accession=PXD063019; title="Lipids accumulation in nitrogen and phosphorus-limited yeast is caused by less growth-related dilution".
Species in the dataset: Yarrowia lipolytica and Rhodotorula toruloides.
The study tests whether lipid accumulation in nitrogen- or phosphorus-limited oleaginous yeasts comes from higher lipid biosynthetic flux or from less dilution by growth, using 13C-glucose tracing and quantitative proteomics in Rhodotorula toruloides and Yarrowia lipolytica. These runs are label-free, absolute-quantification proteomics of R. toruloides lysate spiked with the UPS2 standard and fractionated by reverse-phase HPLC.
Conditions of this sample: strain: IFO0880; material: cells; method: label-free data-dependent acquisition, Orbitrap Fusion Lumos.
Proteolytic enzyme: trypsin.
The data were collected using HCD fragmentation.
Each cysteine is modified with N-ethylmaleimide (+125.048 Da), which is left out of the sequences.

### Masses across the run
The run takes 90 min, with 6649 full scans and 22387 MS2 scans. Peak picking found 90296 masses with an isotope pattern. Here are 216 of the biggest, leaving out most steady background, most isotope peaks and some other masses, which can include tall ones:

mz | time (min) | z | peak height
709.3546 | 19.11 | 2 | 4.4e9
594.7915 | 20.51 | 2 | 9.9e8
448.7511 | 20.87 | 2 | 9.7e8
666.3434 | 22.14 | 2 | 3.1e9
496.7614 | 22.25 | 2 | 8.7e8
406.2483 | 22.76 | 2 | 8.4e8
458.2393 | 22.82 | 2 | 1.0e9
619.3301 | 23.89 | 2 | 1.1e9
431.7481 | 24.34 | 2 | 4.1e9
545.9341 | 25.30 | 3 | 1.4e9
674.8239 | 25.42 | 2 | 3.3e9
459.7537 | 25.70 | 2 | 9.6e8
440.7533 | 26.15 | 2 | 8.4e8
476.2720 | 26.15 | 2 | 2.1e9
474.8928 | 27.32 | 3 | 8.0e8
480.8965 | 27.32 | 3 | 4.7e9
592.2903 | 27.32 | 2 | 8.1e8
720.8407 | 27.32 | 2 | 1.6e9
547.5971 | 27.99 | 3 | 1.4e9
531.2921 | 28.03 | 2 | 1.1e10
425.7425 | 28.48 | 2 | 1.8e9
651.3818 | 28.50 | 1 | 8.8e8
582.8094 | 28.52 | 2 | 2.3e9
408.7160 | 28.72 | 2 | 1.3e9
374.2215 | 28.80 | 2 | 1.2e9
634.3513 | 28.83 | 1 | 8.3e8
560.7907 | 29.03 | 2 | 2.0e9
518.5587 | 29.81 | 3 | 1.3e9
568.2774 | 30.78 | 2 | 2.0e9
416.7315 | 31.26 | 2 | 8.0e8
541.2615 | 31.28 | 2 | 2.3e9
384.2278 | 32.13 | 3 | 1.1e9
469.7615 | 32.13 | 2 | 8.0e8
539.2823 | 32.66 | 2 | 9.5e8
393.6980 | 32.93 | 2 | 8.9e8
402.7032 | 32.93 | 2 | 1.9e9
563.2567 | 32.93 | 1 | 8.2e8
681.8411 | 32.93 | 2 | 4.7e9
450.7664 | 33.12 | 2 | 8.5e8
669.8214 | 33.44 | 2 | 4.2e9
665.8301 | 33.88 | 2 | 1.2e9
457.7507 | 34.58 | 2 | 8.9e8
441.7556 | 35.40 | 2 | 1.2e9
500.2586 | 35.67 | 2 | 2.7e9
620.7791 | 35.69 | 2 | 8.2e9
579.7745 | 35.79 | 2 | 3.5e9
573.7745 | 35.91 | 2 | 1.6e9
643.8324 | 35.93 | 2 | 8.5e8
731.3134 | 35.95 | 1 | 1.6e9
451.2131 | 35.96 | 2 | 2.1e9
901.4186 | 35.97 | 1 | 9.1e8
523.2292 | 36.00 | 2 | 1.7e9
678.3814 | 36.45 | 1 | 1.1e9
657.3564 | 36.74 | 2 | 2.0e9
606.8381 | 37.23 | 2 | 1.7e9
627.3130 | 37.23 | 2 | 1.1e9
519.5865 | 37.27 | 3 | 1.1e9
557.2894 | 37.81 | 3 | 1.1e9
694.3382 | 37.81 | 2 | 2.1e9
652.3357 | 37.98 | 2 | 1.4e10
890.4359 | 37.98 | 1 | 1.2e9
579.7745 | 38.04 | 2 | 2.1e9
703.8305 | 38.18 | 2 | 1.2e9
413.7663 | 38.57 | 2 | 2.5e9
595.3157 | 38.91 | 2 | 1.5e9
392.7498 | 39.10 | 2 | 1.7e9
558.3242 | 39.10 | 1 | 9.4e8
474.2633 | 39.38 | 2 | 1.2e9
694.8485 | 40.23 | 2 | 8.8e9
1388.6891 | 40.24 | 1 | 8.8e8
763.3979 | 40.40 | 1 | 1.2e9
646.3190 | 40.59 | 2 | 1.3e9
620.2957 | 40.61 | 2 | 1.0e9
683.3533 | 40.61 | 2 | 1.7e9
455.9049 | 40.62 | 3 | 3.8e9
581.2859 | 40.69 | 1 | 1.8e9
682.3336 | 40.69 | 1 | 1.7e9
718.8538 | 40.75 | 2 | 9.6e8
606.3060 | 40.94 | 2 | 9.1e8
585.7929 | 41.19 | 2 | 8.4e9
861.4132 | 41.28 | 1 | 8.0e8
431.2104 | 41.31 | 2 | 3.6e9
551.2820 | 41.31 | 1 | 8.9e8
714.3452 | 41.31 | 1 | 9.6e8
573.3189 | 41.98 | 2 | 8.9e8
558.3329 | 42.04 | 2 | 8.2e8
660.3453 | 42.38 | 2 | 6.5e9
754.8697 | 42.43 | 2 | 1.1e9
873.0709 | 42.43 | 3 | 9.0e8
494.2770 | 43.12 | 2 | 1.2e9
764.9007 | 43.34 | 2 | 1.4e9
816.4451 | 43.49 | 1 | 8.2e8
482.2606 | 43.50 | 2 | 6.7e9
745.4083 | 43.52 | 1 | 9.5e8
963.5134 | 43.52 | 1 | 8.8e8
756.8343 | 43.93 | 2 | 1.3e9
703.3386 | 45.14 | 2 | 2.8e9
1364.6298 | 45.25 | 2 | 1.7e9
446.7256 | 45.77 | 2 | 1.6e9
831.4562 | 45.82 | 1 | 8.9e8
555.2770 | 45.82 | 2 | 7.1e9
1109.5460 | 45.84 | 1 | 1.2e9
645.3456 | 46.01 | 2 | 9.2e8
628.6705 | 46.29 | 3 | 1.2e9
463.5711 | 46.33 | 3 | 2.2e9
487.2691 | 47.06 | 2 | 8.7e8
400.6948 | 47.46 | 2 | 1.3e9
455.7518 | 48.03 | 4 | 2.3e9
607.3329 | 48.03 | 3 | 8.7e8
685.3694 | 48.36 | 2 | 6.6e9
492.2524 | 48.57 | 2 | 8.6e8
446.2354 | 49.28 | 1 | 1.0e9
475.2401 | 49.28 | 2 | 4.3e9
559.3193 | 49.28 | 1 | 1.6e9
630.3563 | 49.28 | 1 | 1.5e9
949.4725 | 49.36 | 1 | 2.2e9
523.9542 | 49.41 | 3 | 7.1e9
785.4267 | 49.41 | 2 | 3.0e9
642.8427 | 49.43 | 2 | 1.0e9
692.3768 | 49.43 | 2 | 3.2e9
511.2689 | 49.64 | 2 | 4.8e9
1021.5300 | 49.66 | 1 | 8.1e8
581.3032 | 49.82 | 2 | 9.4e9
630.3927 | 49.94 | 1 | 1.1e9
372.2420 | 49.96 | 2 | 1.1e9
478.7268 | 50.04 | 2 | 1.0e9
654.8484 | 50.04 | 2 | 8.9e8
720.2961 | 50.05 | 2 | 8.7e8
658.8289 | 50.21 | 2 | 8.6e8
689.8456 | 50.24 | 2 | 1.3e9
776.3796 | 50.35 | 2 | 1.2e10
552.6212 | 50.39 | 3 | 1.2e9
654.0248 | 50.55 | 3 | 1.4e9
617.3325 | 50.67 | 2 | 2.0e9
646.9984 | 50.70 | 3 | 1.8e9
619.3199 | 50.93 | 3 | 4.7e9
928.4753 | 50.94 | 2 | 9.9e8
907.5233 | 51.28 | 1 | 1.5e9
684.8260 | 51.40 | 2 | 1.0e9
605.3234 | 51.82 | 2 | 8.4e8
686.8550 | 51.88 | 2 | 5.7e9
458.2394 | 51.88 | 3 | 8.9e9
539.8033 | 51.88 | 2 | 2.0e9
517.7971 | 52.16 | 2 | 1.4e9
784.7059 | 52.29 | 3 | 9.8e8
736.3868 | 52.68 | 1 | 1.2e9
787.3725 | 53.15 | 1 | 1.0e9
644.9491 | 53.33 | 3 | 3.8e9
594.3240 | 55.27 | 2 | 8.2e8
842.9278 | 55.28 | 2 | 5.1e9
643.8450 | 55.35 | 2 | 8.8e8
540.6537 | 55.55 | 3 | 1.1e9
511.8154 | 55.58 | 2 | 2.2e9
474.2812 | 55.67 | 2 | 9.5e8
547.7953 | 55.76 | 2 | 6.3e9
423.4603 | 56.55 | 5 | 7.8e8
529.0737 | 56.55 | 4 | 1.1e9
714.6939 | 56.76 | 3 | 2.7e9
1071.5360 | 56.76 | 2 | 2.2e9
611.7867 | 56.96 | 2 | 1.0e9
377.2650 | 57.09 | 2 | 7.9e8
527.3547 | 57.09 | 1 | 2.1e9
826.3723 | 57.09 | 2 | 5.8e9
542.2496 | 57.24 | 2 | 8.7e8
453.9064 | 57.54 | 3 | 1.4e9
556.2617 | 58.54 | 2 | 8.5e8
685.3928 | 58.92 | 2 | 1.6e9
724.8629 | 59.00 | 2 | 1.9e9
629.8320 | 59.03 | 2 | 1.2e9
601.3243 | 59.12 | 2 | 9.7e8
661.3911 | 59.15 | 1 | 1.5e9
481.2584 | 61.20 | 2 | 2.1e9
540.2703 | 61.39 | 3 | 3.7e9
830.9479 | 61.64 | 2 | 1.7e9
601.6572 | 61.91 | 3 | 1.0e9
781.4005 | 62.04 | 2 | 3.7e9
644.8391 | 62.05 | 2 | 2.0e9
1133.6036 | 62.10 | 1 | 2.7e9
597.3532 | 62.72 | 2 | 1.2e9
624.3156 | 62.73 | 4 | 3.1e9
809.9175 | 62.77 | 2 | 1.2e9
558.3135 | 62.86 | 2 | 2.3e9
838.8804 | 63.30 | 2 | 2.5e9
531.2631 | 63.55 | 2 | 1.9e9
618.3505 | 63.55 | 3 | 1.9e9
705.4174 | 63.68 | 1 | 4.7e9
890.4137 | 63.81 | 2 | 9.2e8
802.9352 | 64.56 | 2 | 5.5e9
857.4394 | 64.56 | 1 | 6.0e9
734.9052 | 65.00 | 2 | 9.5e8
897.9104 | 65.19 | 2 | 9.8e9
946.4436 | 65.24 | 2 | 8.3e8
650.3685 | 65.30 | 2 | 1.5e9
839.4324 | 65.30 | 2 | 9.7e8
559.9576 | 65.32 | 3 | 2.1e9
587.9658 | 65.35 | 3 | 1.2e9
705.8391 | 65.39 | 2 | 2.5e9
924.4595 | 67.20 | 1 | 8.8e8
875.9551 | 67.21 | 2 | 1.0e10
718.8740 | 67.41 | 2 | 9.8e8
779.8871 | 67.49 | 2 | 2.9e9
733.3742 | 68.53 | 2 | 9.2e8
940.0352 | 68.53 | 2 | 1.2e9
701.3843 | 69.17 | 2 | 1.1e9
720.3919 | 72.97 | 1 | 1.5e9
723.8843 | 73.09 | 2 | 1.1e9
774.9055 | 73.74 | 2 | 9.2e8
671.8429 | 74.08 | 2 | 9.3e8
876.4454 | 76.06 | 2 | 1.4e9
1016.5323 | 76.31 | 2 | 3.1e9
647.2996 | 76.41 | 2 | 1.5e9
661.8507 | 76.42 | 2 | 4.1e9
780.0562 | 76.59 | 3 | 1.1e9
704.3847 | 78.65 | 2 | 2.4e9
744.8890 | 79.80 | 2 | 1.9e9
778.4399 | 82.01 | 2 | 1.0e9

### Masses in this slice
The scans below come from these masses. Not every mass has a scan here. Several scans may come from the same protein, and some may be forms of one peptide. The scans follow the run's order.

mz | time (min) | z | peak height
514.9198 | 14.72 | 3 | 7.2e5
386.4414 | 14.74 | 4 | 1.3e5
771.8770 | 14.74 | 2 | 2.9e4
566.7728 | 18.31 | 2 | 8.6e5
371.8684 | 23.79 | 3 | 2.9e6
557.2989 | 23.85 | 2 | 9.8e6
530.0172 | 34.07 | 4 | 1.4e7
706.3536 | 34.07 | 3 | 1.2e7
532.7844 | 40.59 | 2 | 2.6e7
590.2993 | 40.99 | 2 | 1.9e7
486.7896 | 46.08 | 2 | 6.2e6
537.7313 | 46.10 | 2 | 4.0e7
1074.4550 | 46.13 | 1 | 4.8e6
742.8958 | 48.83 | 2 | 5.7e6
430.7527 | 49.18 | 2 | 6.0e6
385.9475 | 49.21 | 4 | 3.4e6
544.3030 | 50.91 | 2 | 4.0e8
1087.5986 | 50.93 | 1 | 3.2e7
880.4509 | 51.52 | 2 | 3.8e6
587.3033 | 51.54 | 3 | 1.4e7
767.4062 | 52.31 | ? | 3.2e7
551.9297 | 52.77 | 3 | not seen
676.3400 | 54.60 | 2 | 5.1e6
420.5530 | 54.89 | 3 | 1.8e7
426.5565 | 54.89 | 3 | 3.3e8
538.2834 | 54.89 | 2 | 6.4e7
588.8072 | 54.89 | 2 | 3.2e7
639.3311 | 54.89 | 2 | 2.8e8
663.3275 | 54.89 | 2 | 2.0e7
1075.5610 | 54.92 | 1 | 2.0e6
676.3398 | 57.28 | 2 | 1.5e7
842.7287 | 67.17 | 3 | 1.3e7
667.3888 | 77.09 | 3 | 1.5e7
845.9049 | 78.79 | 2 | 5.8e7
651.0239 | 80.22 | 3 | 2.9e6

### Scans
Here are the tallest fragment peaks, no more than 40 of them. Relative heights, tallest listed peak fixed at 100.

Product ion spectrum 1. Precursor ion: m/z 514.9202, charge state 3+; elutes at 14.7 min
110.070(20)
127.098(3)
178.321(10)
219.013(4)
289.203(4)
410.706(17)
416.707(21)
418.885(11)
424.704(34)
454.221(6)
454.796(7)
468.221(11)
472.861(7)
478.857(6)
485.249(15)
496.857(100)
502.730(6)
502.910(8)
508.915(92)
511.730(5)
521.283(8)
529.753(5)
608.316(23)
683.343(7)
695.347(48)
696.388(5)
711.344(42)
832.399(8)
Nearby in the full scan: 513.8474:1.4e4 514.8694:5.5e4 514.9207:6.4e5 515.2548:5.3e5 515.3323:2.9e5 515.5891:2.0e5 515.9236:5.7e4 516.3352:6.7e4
Peak annotations: 521.283: y4 | 608.316: y5 | 695.347: y6 | 832.399: y7 | 416.707: y7++ | 529.753: y9++ | 485.249: b4 | 711.344: b6 | 424.704: b7++ | 468.221: b8++ | 511.730: b9++ | 502.730: b9-H2O++ | 683.343: a6 | 508.915: precursor-H2O+++ | 110.070: immonium H
Sequence: ARQEPEHSSFAQR (good)
From: UAA transporter family-domain containing protein (AAT19DRAFT_10998, A0A2S9ZYP0)

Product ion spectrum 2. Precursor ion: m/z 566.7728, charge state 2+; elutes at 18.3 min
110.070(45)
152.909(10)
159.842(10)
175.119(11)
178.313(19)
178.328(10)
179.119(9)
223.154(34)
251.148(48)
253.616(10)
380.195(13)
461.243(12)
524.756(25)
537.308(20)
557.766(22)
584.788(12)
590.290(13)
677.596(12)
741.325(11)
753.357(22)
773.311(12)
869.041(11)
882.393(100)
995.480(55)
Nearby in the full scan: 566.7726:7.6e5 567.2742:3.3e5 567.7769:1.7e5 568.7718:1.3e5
Peak annotations: 175.119: y1 | 461.243: y4 | 590.290: y5 | 753.357: y6 | 882.393: y7 | 995.480: y8 | 251.148: b2 | 380.195: b3 | 223.154: a2 | 557.766: precursor-H2O++ | 110.070: immonium H
Sequence: HLEYETANR (firm)
From: Elongation factor Tu (FGENESH: predicted gene_8.421, A0A0K3CJK3)

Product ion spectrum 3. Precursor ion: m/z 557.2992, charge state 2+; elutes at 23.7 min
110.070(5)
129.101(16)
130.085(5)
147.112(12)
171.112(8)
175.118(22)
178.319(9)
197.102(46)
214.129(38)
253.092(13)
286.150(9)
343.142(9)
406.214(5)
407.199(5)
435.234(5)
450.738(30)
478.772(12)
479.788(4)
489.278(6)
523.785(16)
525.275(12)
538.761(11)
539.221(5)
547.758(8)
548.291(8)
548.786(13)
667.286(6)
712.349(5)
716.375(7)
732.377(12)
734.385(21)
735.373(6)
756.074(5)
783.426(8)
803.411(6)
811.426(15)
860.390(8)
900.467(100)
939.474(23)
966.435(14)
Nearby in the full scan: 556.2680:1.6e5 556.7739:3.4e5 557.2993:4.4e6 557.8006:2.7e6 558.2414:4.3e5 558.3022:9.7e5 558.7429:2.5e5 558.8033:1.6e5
Peak annotations: 175.118: y1 | 489.278: y4 | 732.377: y6 | 803.411: y7 | 900.467: y8 | 450.738: y8++ | 214.129: b2 | 712.349: b7 | 811.426: b8 | 406.214: b8++ | 939.474: b9 | 286.150: y2-NH3 | 197.102: b2-NH3 | 783.426: a8 | 548.291: precursor-H2O++ | 548.786: precursor-NH3++
Sequence: GRPAGWSVQR (firm)
From: Guanosine-3',5'-bis(diphosphate) 3'-pyrophosphohydrolase MESH1 (Rt10032_c01g0318, A0A511K7H7)

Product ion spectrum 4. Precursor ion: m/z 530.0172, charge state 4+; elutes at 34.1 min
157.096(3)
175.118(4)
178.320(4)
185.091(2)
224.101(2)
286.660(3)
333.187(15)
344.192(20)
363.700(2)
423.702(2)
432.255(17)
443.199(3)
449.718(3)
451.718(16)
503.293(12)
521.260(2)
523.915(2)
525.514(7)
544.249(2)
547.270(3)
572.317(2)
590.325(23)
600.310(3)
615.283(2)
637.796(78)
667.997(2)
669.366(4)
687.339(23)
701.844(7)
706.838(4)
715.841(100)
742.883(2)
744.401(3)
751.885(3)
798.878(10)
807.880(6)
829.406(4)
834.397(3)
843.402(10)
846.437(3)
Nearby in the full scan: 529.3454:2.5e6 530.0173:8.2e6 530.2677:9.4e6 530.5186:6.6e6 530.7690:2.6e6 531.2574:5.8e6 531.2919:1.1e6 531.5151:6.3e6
Peak annotations: 175.118: y1 | 333.187: y3 | 432.255: y4 | 503.293: y5 | 590.325: y6 | 344.192: y7++ | 744.401: y8 | 751.885: y15++ | 443.199: b4 | 544.249: b5 | 615.283: b6 | 637.796: b12++ | 715.841: b14++ | 807.880: b16++ | 843.402: b17++ | 572.317: y6-H2O | 286.660: y6-H2O++ | 669.366: y7-H2O | 363.700: y8-H2O++ | 742.883: y15-H2O++ | 706.838: b14-H2O++ | 798.878: b16-H2O++ | 834.397: b17-H2O++ | 525.514: precursor-H2O++++ | 157.096: internal VG | 185.091: internal PS
Sequence: GRNDTAAYRGPDVGPSAVSAR (firm)
From: BY PROTMAP: gi|472582361|gb|EMS20053.1| CCCH zinc finger DNA binding protein [Rhodosporidium toruloides NP11] gi|647400265|emb|CDR45576.1| RHTO0S11e02146g1_1 [Rhodosporidium toruloides] (FGENESH: predicted gene_3.77, A0A0K3CB51)

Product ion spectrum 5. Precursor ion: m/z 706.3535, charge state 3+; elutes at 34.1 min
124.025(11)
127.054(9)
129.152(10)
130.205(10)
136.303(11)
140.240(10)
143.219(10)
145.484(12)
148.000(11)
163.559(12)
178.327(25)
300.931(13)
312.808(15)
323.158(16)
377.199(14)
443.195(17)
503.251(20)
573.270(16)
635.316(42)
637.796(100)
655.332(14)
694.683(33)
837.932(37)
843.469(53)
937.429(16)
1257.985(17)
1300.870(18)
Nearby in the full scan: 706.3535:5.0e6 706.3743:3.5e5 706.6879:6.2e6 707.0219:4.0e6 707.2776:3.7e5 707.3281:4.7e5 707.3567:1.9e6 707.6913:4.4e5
Peak annotations: 843.469: y9 | 837.932: y17++ | 635.316: y19+++ | 443.195: b4 | 503.251: b9++ | 637.796: b12++
Sequence: GRNDTAAYRGPDVGPSAVSAR (tentative)
From: BY PROTMAP: gi|472582361|gb|EMS20053.1| CCCH zinc finger DNA binding protein [Rhodosporidium toruloides NP11] gi|647400265|emb|CDR45576.1| RHTO0S11e02146g1_1 [Rhodosporidium toruloides] (FGENESH: predicted gene_3.77, A0A0K3CB51), if the peptide is right

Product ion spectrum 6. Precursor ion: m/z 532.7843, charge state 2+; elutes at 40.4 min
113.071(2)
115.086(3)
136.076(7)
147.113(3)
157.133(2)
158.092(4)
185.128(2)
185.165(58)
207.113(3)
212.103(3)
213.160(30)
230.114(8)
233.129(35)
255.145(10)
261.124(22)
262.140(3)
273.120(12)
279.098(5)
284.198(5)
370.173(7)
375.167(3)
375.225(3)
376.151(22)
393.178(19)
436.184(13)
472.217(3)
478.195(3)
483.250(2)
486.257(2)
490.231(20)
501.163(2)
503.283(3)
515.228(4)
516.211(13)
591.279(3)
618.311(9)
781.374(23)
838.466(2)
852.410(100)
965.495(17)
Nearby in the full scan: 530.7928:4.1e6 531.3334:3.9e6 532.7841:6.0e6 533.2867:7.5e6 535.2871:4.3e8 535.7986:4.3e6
Peak annotations: 147.113: y1 | 262.140: y2 | 375.225: y3 | 503.283: y4 | 618.311: y5 | 781.374: y6 | 852.410: y7 | 965.495: y8 | 483.250: y8++ | 213.160: b2 | 284.198: b3 | 486.257: y4-NH3 | 185.165: a2 | 157.133: internal LA-CO | 185.128: internal LA | 279.098: internal YD | 478.195: internal AYDQ | 136.076: immonium Y
Sequence: VLAYDQIDK (firm)
From: Elongation factor Tu (FGENESH: predicted gene_8.421, A0A0K3CJK3)

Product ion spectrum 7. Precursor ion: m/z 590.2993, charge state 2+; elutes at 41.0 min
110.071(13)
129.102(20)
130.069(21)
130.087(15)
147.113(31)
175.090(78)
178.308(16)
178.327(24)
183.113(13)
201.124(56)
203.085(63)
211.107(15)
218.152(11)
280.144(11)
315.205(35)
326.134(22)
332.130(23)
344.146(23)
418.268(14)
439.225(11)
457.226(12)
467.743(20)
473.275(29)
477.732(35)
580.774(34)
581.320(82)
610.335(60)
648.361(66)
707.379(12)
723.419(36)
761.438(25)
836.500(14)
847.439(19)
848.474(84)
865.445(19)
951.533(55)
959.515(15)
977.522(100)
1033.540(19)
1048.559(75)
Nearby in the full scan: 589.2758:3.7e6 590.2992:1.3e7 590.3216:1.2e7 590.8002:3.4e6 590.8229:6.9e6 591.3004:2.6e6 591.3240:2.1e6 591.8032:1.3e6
Peak annotations: 147.113: y1 | 418.268: y4 | 648.361: y6 | 761.438: y7 | 848.474: y8 | 977.522: y9 | 1048.559: y10 | 203.085: b2 | 332.130: b3 | 129.102: y1-H2O | 130.087: y1-NH3 | 959.515: y9-H2O | 175.090: a2 | 183.113: internal SI-H2O | 201.124: internal SI
Sequence: MAESITEGTLK (firm)
From: dihydrolipoyllysine-residue succinyltransferase (AAT19DRAFT_12116, A0A2T0AFC5)

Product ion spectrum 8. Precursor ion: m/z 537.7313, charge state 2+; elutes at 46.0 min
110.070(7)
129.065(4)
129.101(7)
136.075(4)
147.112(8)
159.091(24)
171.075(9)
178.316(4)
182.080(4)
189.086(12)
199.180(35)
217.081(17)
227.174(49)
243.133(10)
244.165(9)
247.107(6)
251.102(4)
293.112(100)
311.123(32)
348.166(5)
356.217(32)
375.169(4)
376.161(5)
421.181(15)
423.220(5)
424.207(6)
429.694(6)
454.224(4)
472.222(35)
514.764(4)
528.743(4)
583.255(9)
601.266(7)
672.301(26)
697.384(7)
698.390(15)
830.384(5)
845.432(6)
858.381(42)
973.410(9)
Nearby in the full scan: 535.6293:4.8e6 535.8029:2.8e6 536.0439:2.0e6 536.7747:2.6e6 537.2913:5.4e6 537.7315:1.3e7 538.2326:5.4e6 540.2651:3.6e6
Peak annotations: 147.112: y1 | 375.169: y2 | 472.222: y3 | 601.266: y4 | 672.301: y5 | 858.381: y6 | 429.694: y6++ | 973.410: y7 | 217.081: b2 | 129.101: y1-H2O | 583.255: y4-H2O | 421.181: y6-NH3++ | 189.086: a2 | 159.091: immonium W
Sequence: TDWAEPCK (firm)
From: RHTO0S04e09208g1_1 (RHTO0S_04e09208g, A0A061ARI3)

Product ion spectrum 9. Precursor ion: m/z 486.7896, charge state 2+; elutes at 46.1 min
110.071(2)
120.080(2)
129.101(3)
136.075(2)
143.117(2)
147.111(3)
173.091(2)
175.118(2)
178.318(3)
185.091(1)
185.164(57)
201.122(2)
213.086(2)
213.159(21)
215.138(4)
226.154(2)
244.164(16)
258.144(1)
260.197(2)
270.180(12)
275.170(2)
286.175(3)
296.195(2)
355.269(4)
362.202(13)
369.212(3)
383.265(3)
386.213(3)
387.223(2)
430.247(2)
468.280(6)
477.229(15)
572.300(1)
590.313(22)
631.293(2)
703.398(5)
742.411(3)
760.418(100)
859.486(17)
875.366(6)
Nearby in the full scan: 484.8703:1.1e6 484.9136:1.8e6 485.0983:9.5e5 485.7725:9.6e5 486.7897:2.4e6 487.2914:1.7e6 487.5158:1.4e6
Peak annotations: 147.111: y1 | 275.170: y2 | 362.202: y3 | 477.229: y4 | 590.313: y5 | 703.398: y6 | 760.418: y7 | 859.486: y8 | 430.247: y8++ | 213.159: b2 | 270.180: b3 | 383.265: b4 | 129.101: y1-H2O | 258.144: y2-NH3 | 572.300: y5-H2O | 742.411: y7-H2O | 185.164: a2 | 355.269: a4
Sequence: IVGILDSQK (firm)
From: RHTO0S04e09208g1_1 (RHTO0S_04e09208g, A0A061ARI3)

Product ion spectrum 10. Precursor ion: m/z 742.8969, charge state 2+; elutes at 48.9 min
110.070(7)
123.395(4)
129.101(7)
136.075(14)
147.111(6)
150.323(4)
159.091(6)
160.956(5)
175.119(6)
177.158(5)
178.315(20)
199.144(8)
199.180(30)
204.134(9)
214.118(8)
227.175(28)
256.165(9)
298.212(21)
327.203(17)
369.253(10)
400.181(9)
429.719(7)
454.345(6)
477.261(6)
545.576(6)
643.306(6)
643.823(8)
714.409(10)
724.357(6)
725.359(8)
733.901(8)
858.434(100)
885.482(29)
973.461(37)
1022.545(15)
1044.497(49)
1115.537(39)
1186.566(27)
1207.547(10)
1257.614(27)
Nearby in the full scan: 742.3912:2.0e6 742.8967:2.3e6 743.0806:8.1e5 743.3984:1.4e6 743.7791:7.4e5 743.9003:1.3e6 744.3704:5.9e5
Peak annotations: nothing assigned
Sequence: unassigned

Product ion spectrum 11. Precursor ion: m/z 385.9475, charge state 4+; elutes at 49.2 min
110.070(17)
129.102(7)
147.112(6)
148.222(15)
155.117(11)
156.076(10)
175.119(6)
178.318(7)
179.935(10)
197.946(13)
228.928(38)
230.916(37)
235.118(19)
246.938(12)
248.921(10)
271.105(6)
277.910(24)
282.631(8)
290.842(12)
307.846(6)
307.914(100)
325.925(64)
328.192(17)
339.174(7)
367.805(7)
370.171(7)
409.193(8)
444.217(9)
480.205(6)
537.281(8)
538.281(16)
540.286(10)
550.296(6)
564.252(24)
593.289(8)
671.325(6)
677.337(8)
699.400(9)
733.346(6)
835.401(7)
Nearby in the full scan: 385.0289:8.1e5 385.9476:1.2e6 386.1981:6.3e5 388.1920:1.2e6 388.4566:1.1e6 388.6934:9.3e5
Peak annotations: 156.076: y1 | 271.105: y2 | 370.171: y3 | 564.252: y5 | 282.631: y5++ | 677.337: y6 | 339.174: y6++ | 835.401: y8 | 444.217: y12+++ | 593.289: b5 | 110.070: immonium H
Sequence: LPHMNIGTIGHVDH (firm)
From: Elongation factor Tu (FGENESH: predicted gene_8.421, A0A0K3CJK3)

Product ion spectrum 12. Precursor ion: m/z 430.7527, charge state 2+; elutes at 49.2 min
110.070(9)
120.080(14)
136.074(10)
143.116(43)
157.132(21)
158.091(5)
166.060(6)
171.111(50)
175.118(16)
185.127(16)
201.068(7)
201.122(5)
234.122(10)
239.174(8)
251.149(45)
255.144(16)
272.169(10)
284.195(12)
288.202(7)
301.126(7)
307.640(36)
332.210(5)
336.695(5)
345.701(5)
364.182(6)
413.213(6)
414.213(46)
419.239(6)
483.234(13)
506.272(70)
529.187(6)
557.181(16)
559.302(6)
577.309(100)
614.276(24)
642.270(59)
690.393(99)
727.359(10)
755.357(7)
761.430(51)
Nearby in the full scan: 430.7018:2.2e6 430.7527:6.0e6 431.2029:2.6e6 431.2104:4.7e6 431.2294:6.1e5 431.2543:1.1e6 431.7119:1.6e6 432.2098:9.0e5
Peak annotations: 175.118: y1 | 272.169: y2 | 419.239: y3 | 506.272: y4 | 577.309: y5 | 690.393: y6 | 345.701: y6++ | 761.430: y7 | 171.111: b2 | 284.195: b3 | 158.091: y1-NH3 | 255.144: y2-NH3 | 559.302: y5-H2O | 336.695: y6-H2O++ | 143.116: a2 | 157.132: internal AL-CO | 185.127: internal AL | 120.080: immonium F
Sequence: VALASFPR (firm)
From: UAA transporter family-domain containing protein (AAT19DRAFT_10998, A0A2S9ZYP0)

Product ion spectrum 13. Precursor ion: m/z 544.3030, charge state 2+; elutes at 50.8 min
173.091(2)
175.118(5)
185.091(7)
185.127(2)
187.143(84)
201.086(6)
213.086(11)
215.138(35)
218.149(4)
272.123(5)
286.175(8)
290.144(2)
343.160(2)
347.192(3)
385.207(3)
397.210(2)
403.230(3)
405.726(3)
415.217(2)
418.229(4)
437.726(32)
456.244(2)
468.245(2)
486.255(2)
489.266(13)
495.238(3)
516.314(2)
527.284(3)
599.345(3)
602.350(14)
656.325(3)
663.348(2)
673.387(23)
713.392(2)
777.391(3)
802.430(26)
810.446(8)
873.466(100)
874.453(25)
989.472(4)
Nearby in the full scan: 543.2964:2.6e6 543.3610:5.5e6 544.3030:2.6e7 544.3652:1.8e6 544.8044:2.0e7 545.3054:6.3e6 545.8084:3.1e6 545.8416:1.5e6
Peak annotations: 218.149: y2 | 347.192: y3 | 418.229: y4 | 489.266: y5 | 602.350: y6 | 673.387: y7 | 802.430: y8 | 873.466: y9 | 215.138: b2 | 286.175: b3 | 415.217: b4 | 486.255: b5 | 397.210: b4-H2O | 468.245: b5-H2O | 187.143: a2 | 173.091: internal AE-CO | 185.127: internal LA | 201.086: internal AE | 272.123: internal AEA | 343.160: internal AAEA | 385.207: internal LAEA
Sequence: TLAEAIAAEAK (firm)
From: GDP/GTP exchange factor Sec2p (Rt10032_c09g3883, A0A511KJ09)

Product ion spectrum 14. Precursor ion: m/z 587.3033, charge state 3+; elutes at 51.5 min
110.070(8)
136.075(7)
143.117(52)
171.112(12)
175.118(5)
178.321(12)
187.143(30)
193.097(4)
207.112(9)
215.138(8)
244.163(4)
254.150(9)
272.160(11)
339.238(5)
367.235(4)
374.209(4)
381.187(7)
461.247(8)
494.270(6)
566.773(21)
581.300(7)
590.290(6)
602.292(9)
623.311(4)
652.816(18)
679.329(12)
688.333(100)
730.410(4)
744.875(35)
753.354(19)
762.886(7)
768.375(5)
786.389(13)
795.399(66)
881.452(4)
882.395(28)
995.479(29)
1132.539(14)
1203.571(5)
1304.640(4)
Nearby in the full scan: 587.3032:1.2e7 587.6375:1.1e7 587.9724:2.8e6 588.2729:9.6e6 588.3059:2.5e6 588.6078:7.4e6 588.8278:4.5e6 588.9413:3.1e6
Compared with scan 2, this peptide measures about 627.36 Da heavier. Shared peaks include that scan's y1, y4, y5, y6, y7 and y8.
Peak annotations: 175.118: y1 | 461.247: y4 | 590.290: y5 | 753.354: y6 | 882.395: y7 | 995.479: y8 | 1132.539: y9 | 566.773: y9++ | 1203.571: y10 | 602.292: y10++ | 652.816: y11++ | 688.333: y12++ | 744.875: y13++ | 795.399: y14++ | 171.112: b2 | 272.160: b3 | 679.329: y12-H2O++ | 786.389: y14-H2O++ | 254.150: b3-H2O | 367.235: b4-H2O | 374.209: b8-H2O++ | 143.117: a2 | 244.163: a3 | 581.300: precursor-H2O+++ | 187.143: internal IT-CO | 215.138: internal IT | 381.187: internal ATAH | 110.070: immonium H | 136.075: immonium Y
Sequence: GITIATAHLEYETANR (firm)
From: Elongation factor Tu (FGENESH: predicted gene_8.421, A0A0K3CJK3)

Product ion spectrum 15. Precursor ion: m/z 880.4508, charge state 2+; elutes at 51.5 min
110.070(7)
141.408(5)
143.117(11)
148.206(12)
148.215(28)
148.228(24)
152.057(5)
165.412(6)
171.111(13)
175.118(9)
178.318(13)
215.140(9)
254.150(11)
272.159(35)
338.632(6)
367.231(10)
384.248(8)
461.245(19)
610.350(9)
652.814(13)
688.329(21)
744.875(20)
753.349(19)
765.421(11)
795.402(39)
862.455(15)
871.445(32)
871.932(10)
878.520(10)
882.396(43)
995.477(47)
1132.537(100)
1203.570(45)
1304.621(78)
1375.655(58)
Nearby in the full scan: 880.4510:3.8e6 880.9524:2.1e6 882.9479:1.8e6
The same neutral mass as scan 14, at another charge and at about the same time. Shared peaks include that scan's y7, y8, y9, y10, y11++, y12++, y13++ and y14++.
Peak annotations: 175.118: y1 | 461.245: y4 | 753.349: y6 | 882.396: y7 | 995.477: y8 | 1132.537: y9 | 1203.570: y10 | 1304.621: y11 | 652.814: y11++ | 1375.655: y12 | 688.329: y12++ | 744.875: y13++ | 795.402: y14++ | 171.111: b2 | 272.159: b3 | 765.421: b8 | 254.150: b3-H2O | 367.231: b4-H2O | 610.350: b7-H2O | 143.117: a2 | 871.445: precursor-H2O++ | 871.932: precursor-NH3++ | 215.140: internal IT | 110.070: immonium H
Sequence: GITIATAHLEYETANR (firm)
From: Elongation factor Tu (FGENESH: predicted gene_8.421, A0A0K3CJK3)

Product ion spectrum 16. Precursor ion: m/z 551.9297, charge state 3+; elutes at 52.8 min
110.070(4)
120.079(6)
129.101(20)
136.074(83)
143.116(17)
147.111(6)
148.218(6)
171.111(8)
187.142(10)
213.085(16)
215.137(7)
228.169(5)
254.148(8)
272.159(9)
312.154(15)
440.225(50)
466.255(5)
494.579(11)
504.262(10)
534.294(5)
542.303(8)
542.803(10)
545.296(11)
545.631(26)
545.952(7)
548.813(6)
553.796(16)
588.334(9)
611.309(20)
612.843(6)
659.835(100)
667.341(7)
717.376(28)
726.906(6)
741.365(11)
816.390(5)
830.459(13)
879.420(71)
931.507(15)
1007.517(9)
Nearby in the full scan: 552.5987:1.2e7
Peak annotations: 667.341: y5 | 879.420: y7 | 1007.517: y8 | 504.262: y8++ | 553.796: y9++ | 611.309: y10++ | 659.835: y11++ | 440.225: y11+++ | 741.365: y12++ | 494.579: y12+++ | 187.142: internal LT-CO | 213.085: internal PD | 215.137: internal LT | 228.169: internal VK | 312.154: internal PDV | 136.074: immonium Y
Sequence: GDYPDVKPDDLTRY (firm)
From: a variant or close relative of GDP/GTP exchange factor Sec2p (Rt10032_c09g3883, A0A511KJ09)

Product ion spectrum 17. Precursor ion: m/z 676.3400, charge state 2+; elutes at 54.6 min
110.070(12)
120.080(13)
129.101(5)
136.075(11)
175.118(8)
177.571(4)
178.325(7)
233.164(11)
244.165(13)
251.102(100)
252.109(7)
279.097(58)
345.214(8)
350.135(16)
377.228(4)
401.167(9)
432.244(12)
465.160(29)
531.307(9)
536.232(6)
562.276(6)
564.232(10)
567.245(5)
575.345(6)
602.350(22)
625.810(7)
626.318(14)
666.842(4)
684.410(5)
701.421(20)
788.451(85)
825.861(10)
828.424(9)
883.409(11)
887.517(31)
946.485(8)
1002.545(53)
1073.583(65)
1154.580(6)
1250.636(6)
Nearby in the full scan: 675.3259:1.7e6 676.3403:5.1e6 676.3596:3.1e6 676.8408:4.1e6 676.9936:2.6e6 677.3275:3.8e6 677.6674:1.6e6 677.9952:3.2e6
Peak annotations: 244.165: y2 | 345.214: y3 | 432.244: y4 | 602.350: y6 | 701.421: y7 | 788.451: y8 | 887.517: y9 | 1002.545: y10 | 1073.583: y11 | 279.097: b2 | 350.135: b3 | 465.160: b4 | 564.232: b5 | 129.101: y1-H2O | 251.102: a2 | 536.232: a5 | 136.075: immonium Y
Sequence: DYADVSVAVSTPK (firm)
From: dihydrolipoyllysine-residue succinyltransferase (AAT19DRAFT_12116, A0A2T0AFC5)

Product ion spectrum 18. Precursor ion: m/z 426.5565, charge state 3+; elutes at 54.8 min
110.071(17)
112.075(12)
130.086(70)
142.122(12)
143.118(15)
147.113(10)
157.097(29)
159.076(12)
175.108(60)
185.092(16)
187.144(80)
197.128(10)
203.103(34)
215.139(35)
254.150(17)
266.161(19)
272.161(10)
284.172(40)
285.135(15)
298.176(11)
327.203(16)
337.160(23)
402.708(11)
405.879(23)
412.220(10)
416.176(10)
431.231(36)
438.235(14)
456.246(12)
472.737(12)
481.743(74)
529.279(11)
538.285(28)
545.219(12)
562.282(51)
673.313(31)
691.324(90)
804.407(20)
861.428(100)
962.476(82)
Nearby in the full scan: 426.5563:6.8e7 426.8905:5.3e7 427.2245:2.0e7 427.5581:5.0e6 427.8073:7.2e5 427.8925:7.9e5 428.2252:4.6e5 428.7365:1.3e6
Peak annotations: 147.113: y1 | 284.172: y2 | 562.282: y4 | 691.324: y5 | 804.407: y6 | 402.708: y6++ | 861.428: y7 | 962.476: y8 | 481.743: y8++ | 538.285: y9++ | 203.103: b2 | 130.086: y1-NH3 | 266.161: y2-H2O | 673.313: y5-H2O | 337.160: y5-H2O++ | 472.737: y8-H2O++ | 529.279: y9-H2O++ | 185.092: b2-H2O | 298.176: b3-H2O | 456.246: b5-H2O | 175.108: a2 | 159.076: internal TG | 187.144: internal TL-CO | 197.128: internal TL-H2O | 215.139: internal TL | 254.150: internal LTG-H2O | 272.161: internal LTG | 285.135: internal FH | 416.176: internal MFH | 545.219: internal EMFH | 110.071: immonium H
Sequence: TTLTGIEMFHK (firm)
From: Elongation factor Tu (FGENESH: predicted gene_8.421, A0A0K3CJK3)

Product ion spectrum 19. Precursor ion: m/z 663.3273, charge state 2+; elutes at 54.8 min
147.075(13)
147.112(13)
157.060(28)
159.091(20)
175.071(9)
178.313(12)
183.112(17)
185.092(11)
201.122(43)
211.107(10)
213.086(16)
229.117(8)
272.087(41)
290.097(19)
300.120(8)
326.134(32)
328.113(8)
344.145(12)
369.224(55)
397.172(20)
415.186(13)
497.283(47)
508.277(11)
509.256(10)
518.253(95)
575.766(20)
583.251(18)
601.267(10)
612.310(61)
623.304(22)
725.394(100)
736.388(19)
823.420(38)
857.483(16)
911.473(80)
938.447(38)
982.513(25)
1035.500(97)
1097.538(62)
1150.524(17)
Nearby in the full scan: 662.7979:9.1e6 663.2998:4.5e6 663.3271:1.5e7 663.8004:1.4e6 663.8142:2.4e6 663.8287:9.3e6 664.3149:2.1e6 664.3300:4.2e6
Peak annotations: 369.224: y3 | 497.283: y4 | 612.310: y5 | 725.394: y6 | 911.473: y7 | 982.513: y8 | 1097.538: y9 | 229.117: b2 | 344.145: b3 | 415.186: b4 | 601.267: b5 | 211.107: b2-H2O | 326.134: b3-H2O | 397.172: b4-H2O | 583.251: b5-H2O | 201.122: a2 | 159.091: immonium W
Sequence: EVDAWLDQPPR (firm)
From: Elongation factor Tu (FGENESH: predicted gene_8.421, A0A0K3CJK3)
Apparently also in the isolation window: SSDPDSIDDFVK [z=2] - 147.112: y1 | 175.071: b2 | 290.097: b3 | 508.277: y4 | 623.304: y5 | 736.388: y6 | 823.420: y7 | 938.447: y8 | 1035.500: y9 | 1150.524: y10

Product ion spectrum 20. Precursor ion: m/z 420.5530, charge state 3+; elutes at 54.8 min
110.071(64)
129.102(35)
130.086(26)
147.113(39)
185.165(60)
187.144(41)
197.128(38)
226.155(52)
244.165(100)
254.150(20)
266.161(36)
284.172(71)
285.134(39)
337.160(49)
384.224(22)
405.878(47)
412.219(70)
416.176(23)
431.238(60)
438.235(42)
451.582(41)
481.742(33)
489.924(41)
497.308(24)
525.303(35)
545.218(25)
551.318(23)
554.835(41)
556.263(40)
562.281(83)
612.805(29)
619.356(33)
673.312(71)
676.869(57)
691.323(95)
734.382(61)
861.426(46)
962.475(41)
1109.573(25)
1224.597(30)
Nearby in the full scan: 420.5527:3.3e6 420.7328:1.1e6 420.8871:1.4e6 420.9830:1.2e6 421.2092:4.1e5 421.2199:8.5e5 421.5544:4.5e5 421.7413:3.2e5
Peak annotations: 147.113: y1 | 284.172: y2 | 431.238: y3 | 562.281: y4 | 691.323: y5 | 861.426: y7 | 962.475: y8 | 481.742: y8++ | 129.102: y1-H2O | 130.086: y1-NH3 | 266.161: y2-H2O | 673.312: y5-H2O | 337.160: y5-H2O++ | 438.235: b5-H2O | 551.318: b6-H2O | 285.134: internal FH | 416.176: internal MFH | 545.218: internal EMFH | 110.071: immonium H
Sequence: T[Dehydrated]TLTGIEMFHK (tentative) / TT[Dehydrated]LTGIEMFHK (tentative)
From: Elongation factor Tu (FGENESH: predicted gene_8.421, A0A0K3CJK3)

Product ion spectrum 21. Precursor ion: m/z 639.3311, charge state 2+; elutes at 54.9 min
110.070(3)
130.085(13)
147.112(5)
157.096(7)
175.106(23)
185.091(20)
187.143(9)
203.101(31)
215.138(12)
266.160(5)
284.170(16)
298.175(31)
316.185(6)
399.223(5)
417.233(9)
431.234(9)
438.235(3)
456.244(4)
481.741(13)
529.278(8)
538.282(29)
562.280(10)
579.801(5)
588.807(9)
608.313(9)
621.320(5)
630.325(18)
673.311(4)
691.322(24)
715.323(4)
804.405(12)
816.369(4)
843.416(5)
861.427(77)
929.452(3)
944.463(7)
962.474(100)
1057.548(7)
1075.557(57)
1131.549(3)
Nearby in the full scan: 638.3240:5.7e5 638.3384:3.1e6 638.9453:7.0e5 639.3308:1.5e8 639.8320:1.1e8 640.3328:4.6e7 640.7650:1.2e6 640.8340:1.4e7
Same neutral mass as scan 18, at another charge and at about the same time. The peaks in common include scan 18's y2, y4, y5, y6, y7, y8, y8++ and y9++.
Peak annotations: 147.112: y1 | 284.170: y2 | 562.280: y4 | 691.322: y5 | 804.405: y6 | 861.427: y7 | 962.474: y8 | 481.741: y8++ | 1075.557: y9 | 538.282: y9++ | 588.807: y10++ | 203.101: b2 | 316.185: b3 | 417.233: b4 | 1131.549: b10 | 130.085: y1-NH3 | 266.160: y2-H2O | 673.311: y5-H2O | 843.416: y7-H2O | 944.463: y8-H2O | 1057.548: y9-H2O | 529.278: y9-H2O++ | 579.801: y10-H2O++ | 185.091: b2-H2O | 298.175: b3-H2O | 399.223: b4-H2O | 456.244: b5-H2O | 175.106: a2 | 630.325: precursor-H2O++ | 187.143: internal TL-CO | 215.138: internal TL | 110.070: immonium H
Sequence: TTLTGIEMFHK (firm)
From: Elongation factor Tu (FGENESH: predicted gene_8.421, A0A0K3CJK3)

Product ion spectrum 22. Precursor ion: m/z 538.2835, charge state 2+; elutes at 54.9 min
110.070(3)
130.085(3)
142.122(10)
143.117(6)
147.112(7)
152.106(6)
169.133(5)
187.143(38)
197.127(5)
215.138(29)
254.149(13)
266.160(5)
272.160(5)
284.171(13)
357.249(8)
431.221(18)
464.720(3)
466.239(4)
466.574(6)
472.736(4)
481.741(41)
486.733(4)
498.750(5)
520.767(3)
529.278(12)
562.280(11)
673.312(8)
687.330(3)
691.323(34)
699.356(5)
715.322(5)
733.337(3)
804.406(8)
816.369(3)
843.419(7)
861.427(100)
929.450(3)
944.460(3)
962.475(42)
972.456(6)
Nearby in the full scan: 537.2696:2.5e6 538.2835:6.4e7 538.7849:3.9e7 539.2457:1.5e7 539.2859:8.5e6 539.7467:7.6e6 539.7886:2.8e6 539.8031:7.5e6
Compared with scan 21, this peptide measures about 202.10 Da lighter. The two peak together, so the shorter may have broken off the longer in the ion source. Shared peaks include scan 21's y1, y2, y4, y5, y6, y7, y8 and y8++. Moved by the same mass: that scan's b4 to 215.138 (b2 here), b10 to 929.450 (b8 here).
Peak annotations: 147.112: y1 | 284.171: y2 | 562.280: y4 | 691.323: y5 | 804.406: y6 | 861.427: y7 | 431.221: y7++ | 962.475: y8 | 481.741: y8++ | 215.138: b2 | 272.160: b3 | 929.450: b8 | 130.085: y1-NH3 | 266.160: y2-H2O | 673.312: y5-H2O | 843.419: y7-H2O | 944.460: y8-H2O | 472.736: y8-H2O++ | 197.127: b2-H2O | 254.149: b3-H2O | 187.143: a2 | 529.278: precursor-H2O++ | 110.070: immonium H
Sequence: LTGIEMFHK (firm)
From: Elongation factor Tu (FGENESH: predicted gene_8.421, A0A0K3CJK3)

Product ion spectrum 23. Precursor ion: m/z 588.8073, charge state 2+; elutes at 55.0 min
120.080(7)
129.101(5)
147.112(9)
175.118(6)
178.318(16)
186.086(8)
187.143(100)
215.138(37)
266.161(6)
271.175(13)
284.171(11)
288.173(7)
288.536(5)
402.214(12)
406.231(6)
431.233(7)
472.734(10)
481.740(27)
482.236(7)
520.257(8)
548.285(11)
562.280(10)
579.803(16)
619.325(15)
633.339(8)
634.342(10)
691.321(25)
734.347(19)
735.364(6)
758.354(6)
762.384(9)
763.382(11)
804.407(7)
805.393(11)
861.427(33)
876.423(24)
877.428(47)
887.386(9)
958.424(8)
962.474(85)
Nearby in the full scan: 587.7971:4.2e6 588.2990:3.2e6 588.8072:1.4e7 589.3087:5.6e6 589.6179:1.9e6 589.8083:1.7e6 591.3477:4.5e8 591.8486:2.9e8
Compared with scan 21, the neutral mass is about 101.05 Da lighter. The two peak together, so the shorter may have broken off the longer in the ion source. Shared peaks include scan 21's y1, y2, y4, y5, y6, y7, y8 and y8++. Shifted by that mass: that scan's b3 to 215.138 (b2 here).
Peak annotations: 147.112: y1 | 284.171: y2 | 562.280: y4 | 691.321: y5 | 804.407: y6 | 861.427: y7 | 962.474: y8 | 481.740: y8++ | 215.138: b2 | 129.101: y1-H2O | 266.161: y2-H2O | 472.734: y8-H2O++ | 187.143: a2 | 579.803: precursor-H2O++ | 120.080: immonium F
Sequence: TLTGIEMFHK (firm)
From: Elongation factor Tu (FGENESH: predicted gene_8.421, A0A0K3CJK3)

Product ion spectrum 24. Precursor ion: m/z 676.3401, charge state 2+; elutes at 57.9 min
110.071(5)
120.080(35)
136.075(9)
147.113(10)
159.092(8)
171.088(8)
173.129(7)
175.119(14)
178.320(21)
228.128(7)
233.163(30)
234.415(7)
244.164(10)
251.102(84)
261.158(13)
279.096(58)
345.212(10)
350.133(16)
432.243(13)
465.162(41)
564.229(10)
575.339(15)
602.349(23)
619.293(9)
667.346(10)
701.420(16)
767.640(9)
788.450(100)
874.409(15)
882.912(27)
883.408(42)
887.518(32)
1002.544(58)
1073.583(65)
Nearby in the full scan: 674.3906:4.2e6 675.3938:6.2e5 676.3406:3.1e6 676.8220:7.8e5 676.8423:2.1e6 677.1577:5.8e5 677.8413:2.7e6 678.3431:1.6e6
Same precursor as scan 17, but 3 min later. The peaks in common include scan 17's y3, y4, y6, y7, y8, y9, y10 and y11.
Peak annotations: 147.113: y1 | 244.164: y2 | 345.212: y3 | 432.243: y4 | 602.349: y6 | 701.420: y7 | 788.450: y8 | 887.518: y9 | 1002.544: y10 | 1073.583: y11 | 279.096: b2 | 350.133: b3 | 465.162: b4 | 564.229: b5 | 251.102: a2 | 136.075: immonium Y
Sequence: DYADVSVAVSTPK (firm)
From: dihydrolipoyllysine-residue succinyltransferase (AAT19DRAFT_12116, A0A2T0AFC5)

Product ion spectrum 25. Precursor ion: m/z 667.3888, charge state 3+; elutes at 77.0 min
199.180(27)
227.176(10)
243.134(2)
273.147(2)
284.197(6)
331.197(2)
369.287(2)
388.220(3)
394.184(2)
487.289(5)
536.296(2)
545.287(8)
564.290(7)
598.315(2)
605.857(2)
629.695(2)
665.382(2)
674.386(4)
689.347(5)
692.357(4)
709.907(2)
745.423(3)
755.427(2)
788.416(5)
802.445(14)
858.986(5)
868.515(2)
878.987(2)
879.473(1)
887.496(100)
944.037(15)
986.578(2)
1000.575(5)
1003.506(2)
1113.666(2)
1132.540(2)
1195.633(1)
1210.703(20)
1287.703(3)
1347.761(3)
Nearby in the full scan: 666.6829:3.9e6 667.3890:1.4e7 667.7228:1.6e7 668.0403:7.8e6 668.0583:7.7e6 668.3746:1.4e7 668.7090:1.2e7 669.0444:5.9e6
Peak annotations: 331.197: y3 | 388.220: y4 | 487.289: y5 | 689.347: y7 | 788.416: y8 | 1210.703: y12 | 605.857: y12++ | 1347.761: y13 | 674.386: y13++ | 709.907: y14++ | 745.423: y15++ | 802.445: y16++ | 858.986: y17++ | 944.037: y19++ | 629.695: y19+++ | 227.176: b2 | 284.197: b3 | 665.382: y13-H2O++ | 878.987: y18-NH3++ | 199.180: a2 | 1000.575: precursor++ | 394.184: internal NAAH
Sequence: LLGLNAAHPLIVVSDVGPSK (firm)
From: BY PROTMAP: gi|472582361|gb|EMS20053.1| CCCH zinc finger DNA binding protein [Rhodosporidium toruloides NP11] gi|647400265|emb|CDR45576.1| RHTO0S11e02146g1_1 [Rhodosporidium toruloides] (FGENESH: predicted gene_3.77, A0A0K3CB51)

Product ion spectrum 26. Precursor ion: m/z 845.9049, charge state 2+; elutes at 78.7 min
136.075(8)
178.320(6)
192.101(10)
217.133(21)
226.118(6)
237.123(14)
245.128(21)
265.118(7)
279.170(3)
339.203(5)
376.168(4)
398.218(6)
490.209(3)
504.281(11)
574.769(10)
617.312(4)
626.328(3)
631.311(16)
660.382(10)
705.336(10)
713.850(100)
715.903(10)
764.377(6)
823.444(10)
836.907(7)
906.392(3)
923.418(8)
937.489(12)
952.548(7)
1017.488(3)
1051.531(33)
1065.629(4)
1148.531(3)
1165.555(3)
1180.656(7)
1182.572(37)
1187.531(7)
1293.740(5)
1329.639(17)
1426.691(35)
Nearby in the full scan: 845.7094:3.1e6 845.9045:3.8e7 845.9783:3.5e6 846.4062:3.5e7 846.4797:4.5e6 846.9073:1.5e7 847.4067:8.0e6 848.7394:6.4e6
Peak annotations: 279.170: y2 | 504.281: y4 | 660.382: y5 | 823.444: y6 | 937.489: y7 | 1051.531: y8 | 1182.572: y9 | 1329.639: y10 | 1426.691: y11 | 713.850: y11++ | 764.377: y12++ | 265.118: b2 | 1187.531: b9 | 1165.555: y9-NH3 | 705.336: y11-NH3++ | 237.123: a2 | 836.907: precursor-H2O++ | 217.133: internal PF-CO | 226.118: internal PQ | 245.128: internal PF | 339.203: internal PQL | 376.168: internal PFM | 490.209: internal PFMN | 136.075: immonium Y
Sequence: YTPFMNNYRPQLF (firm)
From: Elongation factor Tu (FGENESH: predicted gene_8.421, A0A0K3CJK3)

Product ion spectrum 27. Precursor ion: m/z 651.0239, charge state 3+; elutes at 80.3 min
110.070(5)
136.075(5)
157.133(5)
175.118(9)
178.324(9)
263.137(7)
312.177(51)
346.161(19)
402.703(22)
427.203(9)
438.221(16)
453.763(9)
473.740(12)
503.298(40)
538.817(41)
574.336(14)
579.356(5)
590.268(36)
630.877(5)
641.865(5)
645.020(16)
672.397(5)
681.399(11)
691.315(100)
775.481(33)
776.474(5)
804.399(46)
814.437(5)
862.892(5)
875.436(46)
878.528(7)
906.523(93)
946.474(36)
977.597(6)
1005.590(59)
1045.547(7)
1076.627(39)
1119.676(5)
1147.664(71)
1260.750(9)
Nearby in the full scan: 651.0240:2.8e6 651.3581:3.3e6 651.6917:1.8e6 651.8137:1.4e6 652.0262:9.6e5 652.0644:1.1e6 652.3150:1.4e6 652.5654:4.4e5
Peak annotations: 175.118: y1 | 312.177: y2 | 427.203: y3 | 590.268: y4 | 691.315: y5 | 346.161: y5++ | 804.399: y6 | 402.703: y6++ | 875.436: y7 | 438.221: y7++ | 946.474: y8 | 473.740: y8++ | 1045.547: y9 | 814.437: y14++ | 579.356: b5 | 775.481: b7 | 906.523: b8 | 453.763: b8++ | 1005.590: b9 | 503.298: b9++ | 1076.627: b10 | 538.817: b10++ | 1147.664: b11 | 574.336: b11++ | 1260.750: b12 | 630.877: b12++ | 681.399: b13++ | 672.397: b13-H2O++ | 878.528: a8 | 977.597: a9 | 1119.676: a11 | 645.020: precursor-H2O+++ | 110.070: immonium H | 136.075: immonium Y
Sequence: [Gln->pyro-Glu]-QIVVRPVMVAALTYDHR (firm)
From: dihydrolipoyllysine-residue succinyltransferase (AAT19DRAFT_12116, A0A2T0AFC5)

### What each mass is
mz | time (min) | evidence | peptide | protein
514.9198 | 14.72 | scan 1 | ARQEPEHSSFAQR | UAA transporter family-domain containing protein (A0A2S9ZYP0)
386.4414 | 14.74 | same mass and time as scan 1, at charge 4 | ARQEPEHSSFAQR | UAA transporter family-domain containing protein (A0A2S9ZYP0)
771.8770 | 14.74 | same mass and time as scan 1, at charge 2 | ARQEPEHSSFAQR | UAA transporter family-domain containing protein (A0A2S9ZYP0)
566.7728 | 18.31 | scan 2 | HLEYETANR | Elongation factor Tu (A0A0K3CJK3)
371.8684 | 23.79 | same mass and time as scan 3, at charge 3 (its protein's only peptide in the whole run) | GRPAGWSVQR | Guanosine-3',5'-bis(diphosphate) 3'-pyrophosphohydrolase MESH1 (A0A511K7H7) (rests on one peptide)
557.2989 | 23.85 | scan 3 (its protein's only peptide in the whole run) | GRPAGWSVQR | Guanosine-3',5'-bis(diphosphate) 3'-pyrophosphohydrolase MESH1 (A0A511K7H7) (rests on one peptide)
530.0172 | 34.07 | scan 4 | GRNDTAAYRGPDVGPSAVSAR | BY PROTMAP: gi|472582361|gb|EMS20053.1| CCCH zinc finger DNA binding protein [Rhodosporidium toruloides NP11] gi|647400265|emb|CDR45576.1| RHTO0S11e02146g1_1 [Rhodosporidium toruloides] (A0A0K3CB51)
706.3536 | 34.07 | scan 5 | GRNDTAAYRGPDVGPSAVSAR (uncertain) | BY PROTMAP: gi|472582361|gb|EMS20053.1| CCCH zinc finger DNA binding protein [Rhodosporidium toruloides NP11] gi|647400265|emb|CDR45576.1| RHTO0S11e02146g1_1 [Rhodosporidium toruloides] (A0A0K3CB51), if the peptide is right
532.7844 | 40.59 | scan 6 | VLAYDQIDK | Elongation factor Tu (A0A0K3CJK3)
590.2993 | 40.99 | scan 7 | MAESITEGTLK | dihydrolipoyllysine-residue succinyltransferase (A0A2T0AFC5)
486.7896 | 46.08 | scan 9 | IVGILDSQK | RHTO0S04e09208g1_1 (A0A061ARI3)
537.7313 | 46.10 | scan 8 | TDWAEPCK | RHTO0S04e09208g1_1 (A0A061ARI3)
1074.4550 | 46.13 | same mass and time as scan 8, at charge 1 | TDWAEPCK | RHTO0S04e09208g1_1 (A0A061ARI3)
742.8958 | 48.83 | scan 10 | not assigned | -
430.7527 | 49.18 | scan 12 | VALASFPR | UAA transporter family-domain containing protein (A0A2S9ZYP0)
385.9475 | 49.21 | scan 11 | LPHMNIGTIGHVDH | Elongation factor Tu (A0A0K3CJK3)
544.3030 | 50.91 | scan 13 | TLAEAIAAEAK | GDP/GTP exchange factor Sec2p (A0A511KJ09)
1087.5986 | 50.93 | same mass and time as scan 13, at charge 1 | TLAEAIAAEAK | GDP/GTP exchange factor Sec2p (A0A511KJ09)
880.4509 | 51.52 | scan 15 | GITIATAHLEYETANR | Elongation factor Tu (A0A0K3CJK3)
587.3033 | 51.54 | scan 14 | GITIATAHLEYETANR | Elongation factor Tu (A0A0K3CJK3)
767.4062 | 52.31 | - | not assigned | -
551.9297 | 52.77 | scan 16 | GDYPDVKPDDLTRY | a variant or close relative of GDP/GTP exchange factor Sec2p (A0A511KJ09)
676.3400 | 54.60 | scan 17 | DYADVSVAVSTPK | dihydrolipoyllysine-residue succinyltransferase (A0A2T0AFC5)
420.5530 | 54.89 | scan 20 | T[Dehydrated]TLTGIEMFHK (site uncertain) | Elongation factor Tu (A0A0K3CJK3)
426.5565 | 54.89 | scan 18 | TTLTGIEMFHK | Elongation factor Tu (A0A0K3CJK3)
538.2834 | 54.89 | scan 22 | LTGIEMFHK | Elongation factor Tu (A0A0K3CJK3)
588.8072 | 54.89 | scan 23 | TLTGIEMFHK | Elongation factor Tu (A0A0K3CJK3)
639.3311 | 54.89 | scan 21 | TTLTGIEMFHK | Elongation factor Tu (A0A0K3CJK3)
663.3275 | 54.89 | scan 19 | EVDAWLDQPPR | Elongation factor Tu (A0A0K3CJK3)
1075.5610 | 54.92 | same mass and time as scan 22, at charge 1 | LTGIEMFHK | Elongation factor Tu (A0A0K3CJK3)
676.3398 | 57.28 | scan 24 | DYADVSVAVSTPK | dihydrolipoyllysine-residue succinyltransferase (A0A2T0AFC5)
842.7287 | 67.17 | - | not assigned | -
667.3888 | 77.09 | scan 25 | LLGLNAAHPLIVVSDVGPSK | BY PROTMAP: gi|472582361|gb|EMS20053.1| CCCH zinc finger DNA binding protein [Rhodosporidium toruloides NP11] gi|647400265|emb|CDR45576.1| RHTO0S11e02146g1_1 [Rhodosporidium toruloides] (A0A0K3CB51)
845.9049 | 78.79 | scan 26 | YTPFMNNYRPQLF | Elongation factor Tu (A0A0K3CJK3)
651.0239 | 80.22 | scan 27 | [Gln->pyro-Glu]-QIVVRPVMVAALTYDHR | dihydrolipoyllysine-residue succinyltransferase (A0A2T0AFC5)

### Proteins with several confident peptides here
- Scans 1 and 12: 2 peptides of UAA transporter family-domain containing protein (AAT19DRAFT_10998, A0A2S9ZYP0). These scans cover residues 72-84 and 441-448 of its 713 residues.
- Scans 2, 6, 11, 14, 15, 18, 19, 20, 21, 22, 23 and 26: 9 peptides of Elongation factor Tu (FGENESH: predicted gene_8.421, A0A0K3CJK3). These scans cover residues 72-85, 107-115, 123-138, 260-270, 319-329 and 385-397 of its 464 residues.
- Scans 4 and 25: 2 peptides of BY PROTMAP: gi|472582361|gb|EMS20053.1| CCCH zinc finger DNA binding protein [Rhodosporidium toruloides NP11] gi|647400265|emb|CDR45576.1| RHTO0S11e02146g1_1 [Rhodosporidium toruloides] (FGENESH: predicted gene_3.77, A0A0K3CB51). These scans cover residues 161-180 and 444-464 of its 498 residues. Scan 5 may belong here too.
- Scans 7, 17, 24 and 27: 3 peptides of dihydrolipoyllysine-residue succinyltransferase (AAT19DRAFT_12116, A0A2T0AFC5). These scans cover residues 54-64, 304-316 and 401-417 of its 445 residues.
- Scans 8 and 9: 2 peptides of RHTO0S04e09208g1_1 (RHTO0S_04e09208g, A0A061ARI3). These scans cover residues 37-44 and 196-204 of its 262 residues.
- Scans 13 and 16: 2 peptides of GDP/GTP exchange factor Sec2p (Rt10032_c09g3883, A0A511KJ09) or of its close relatives.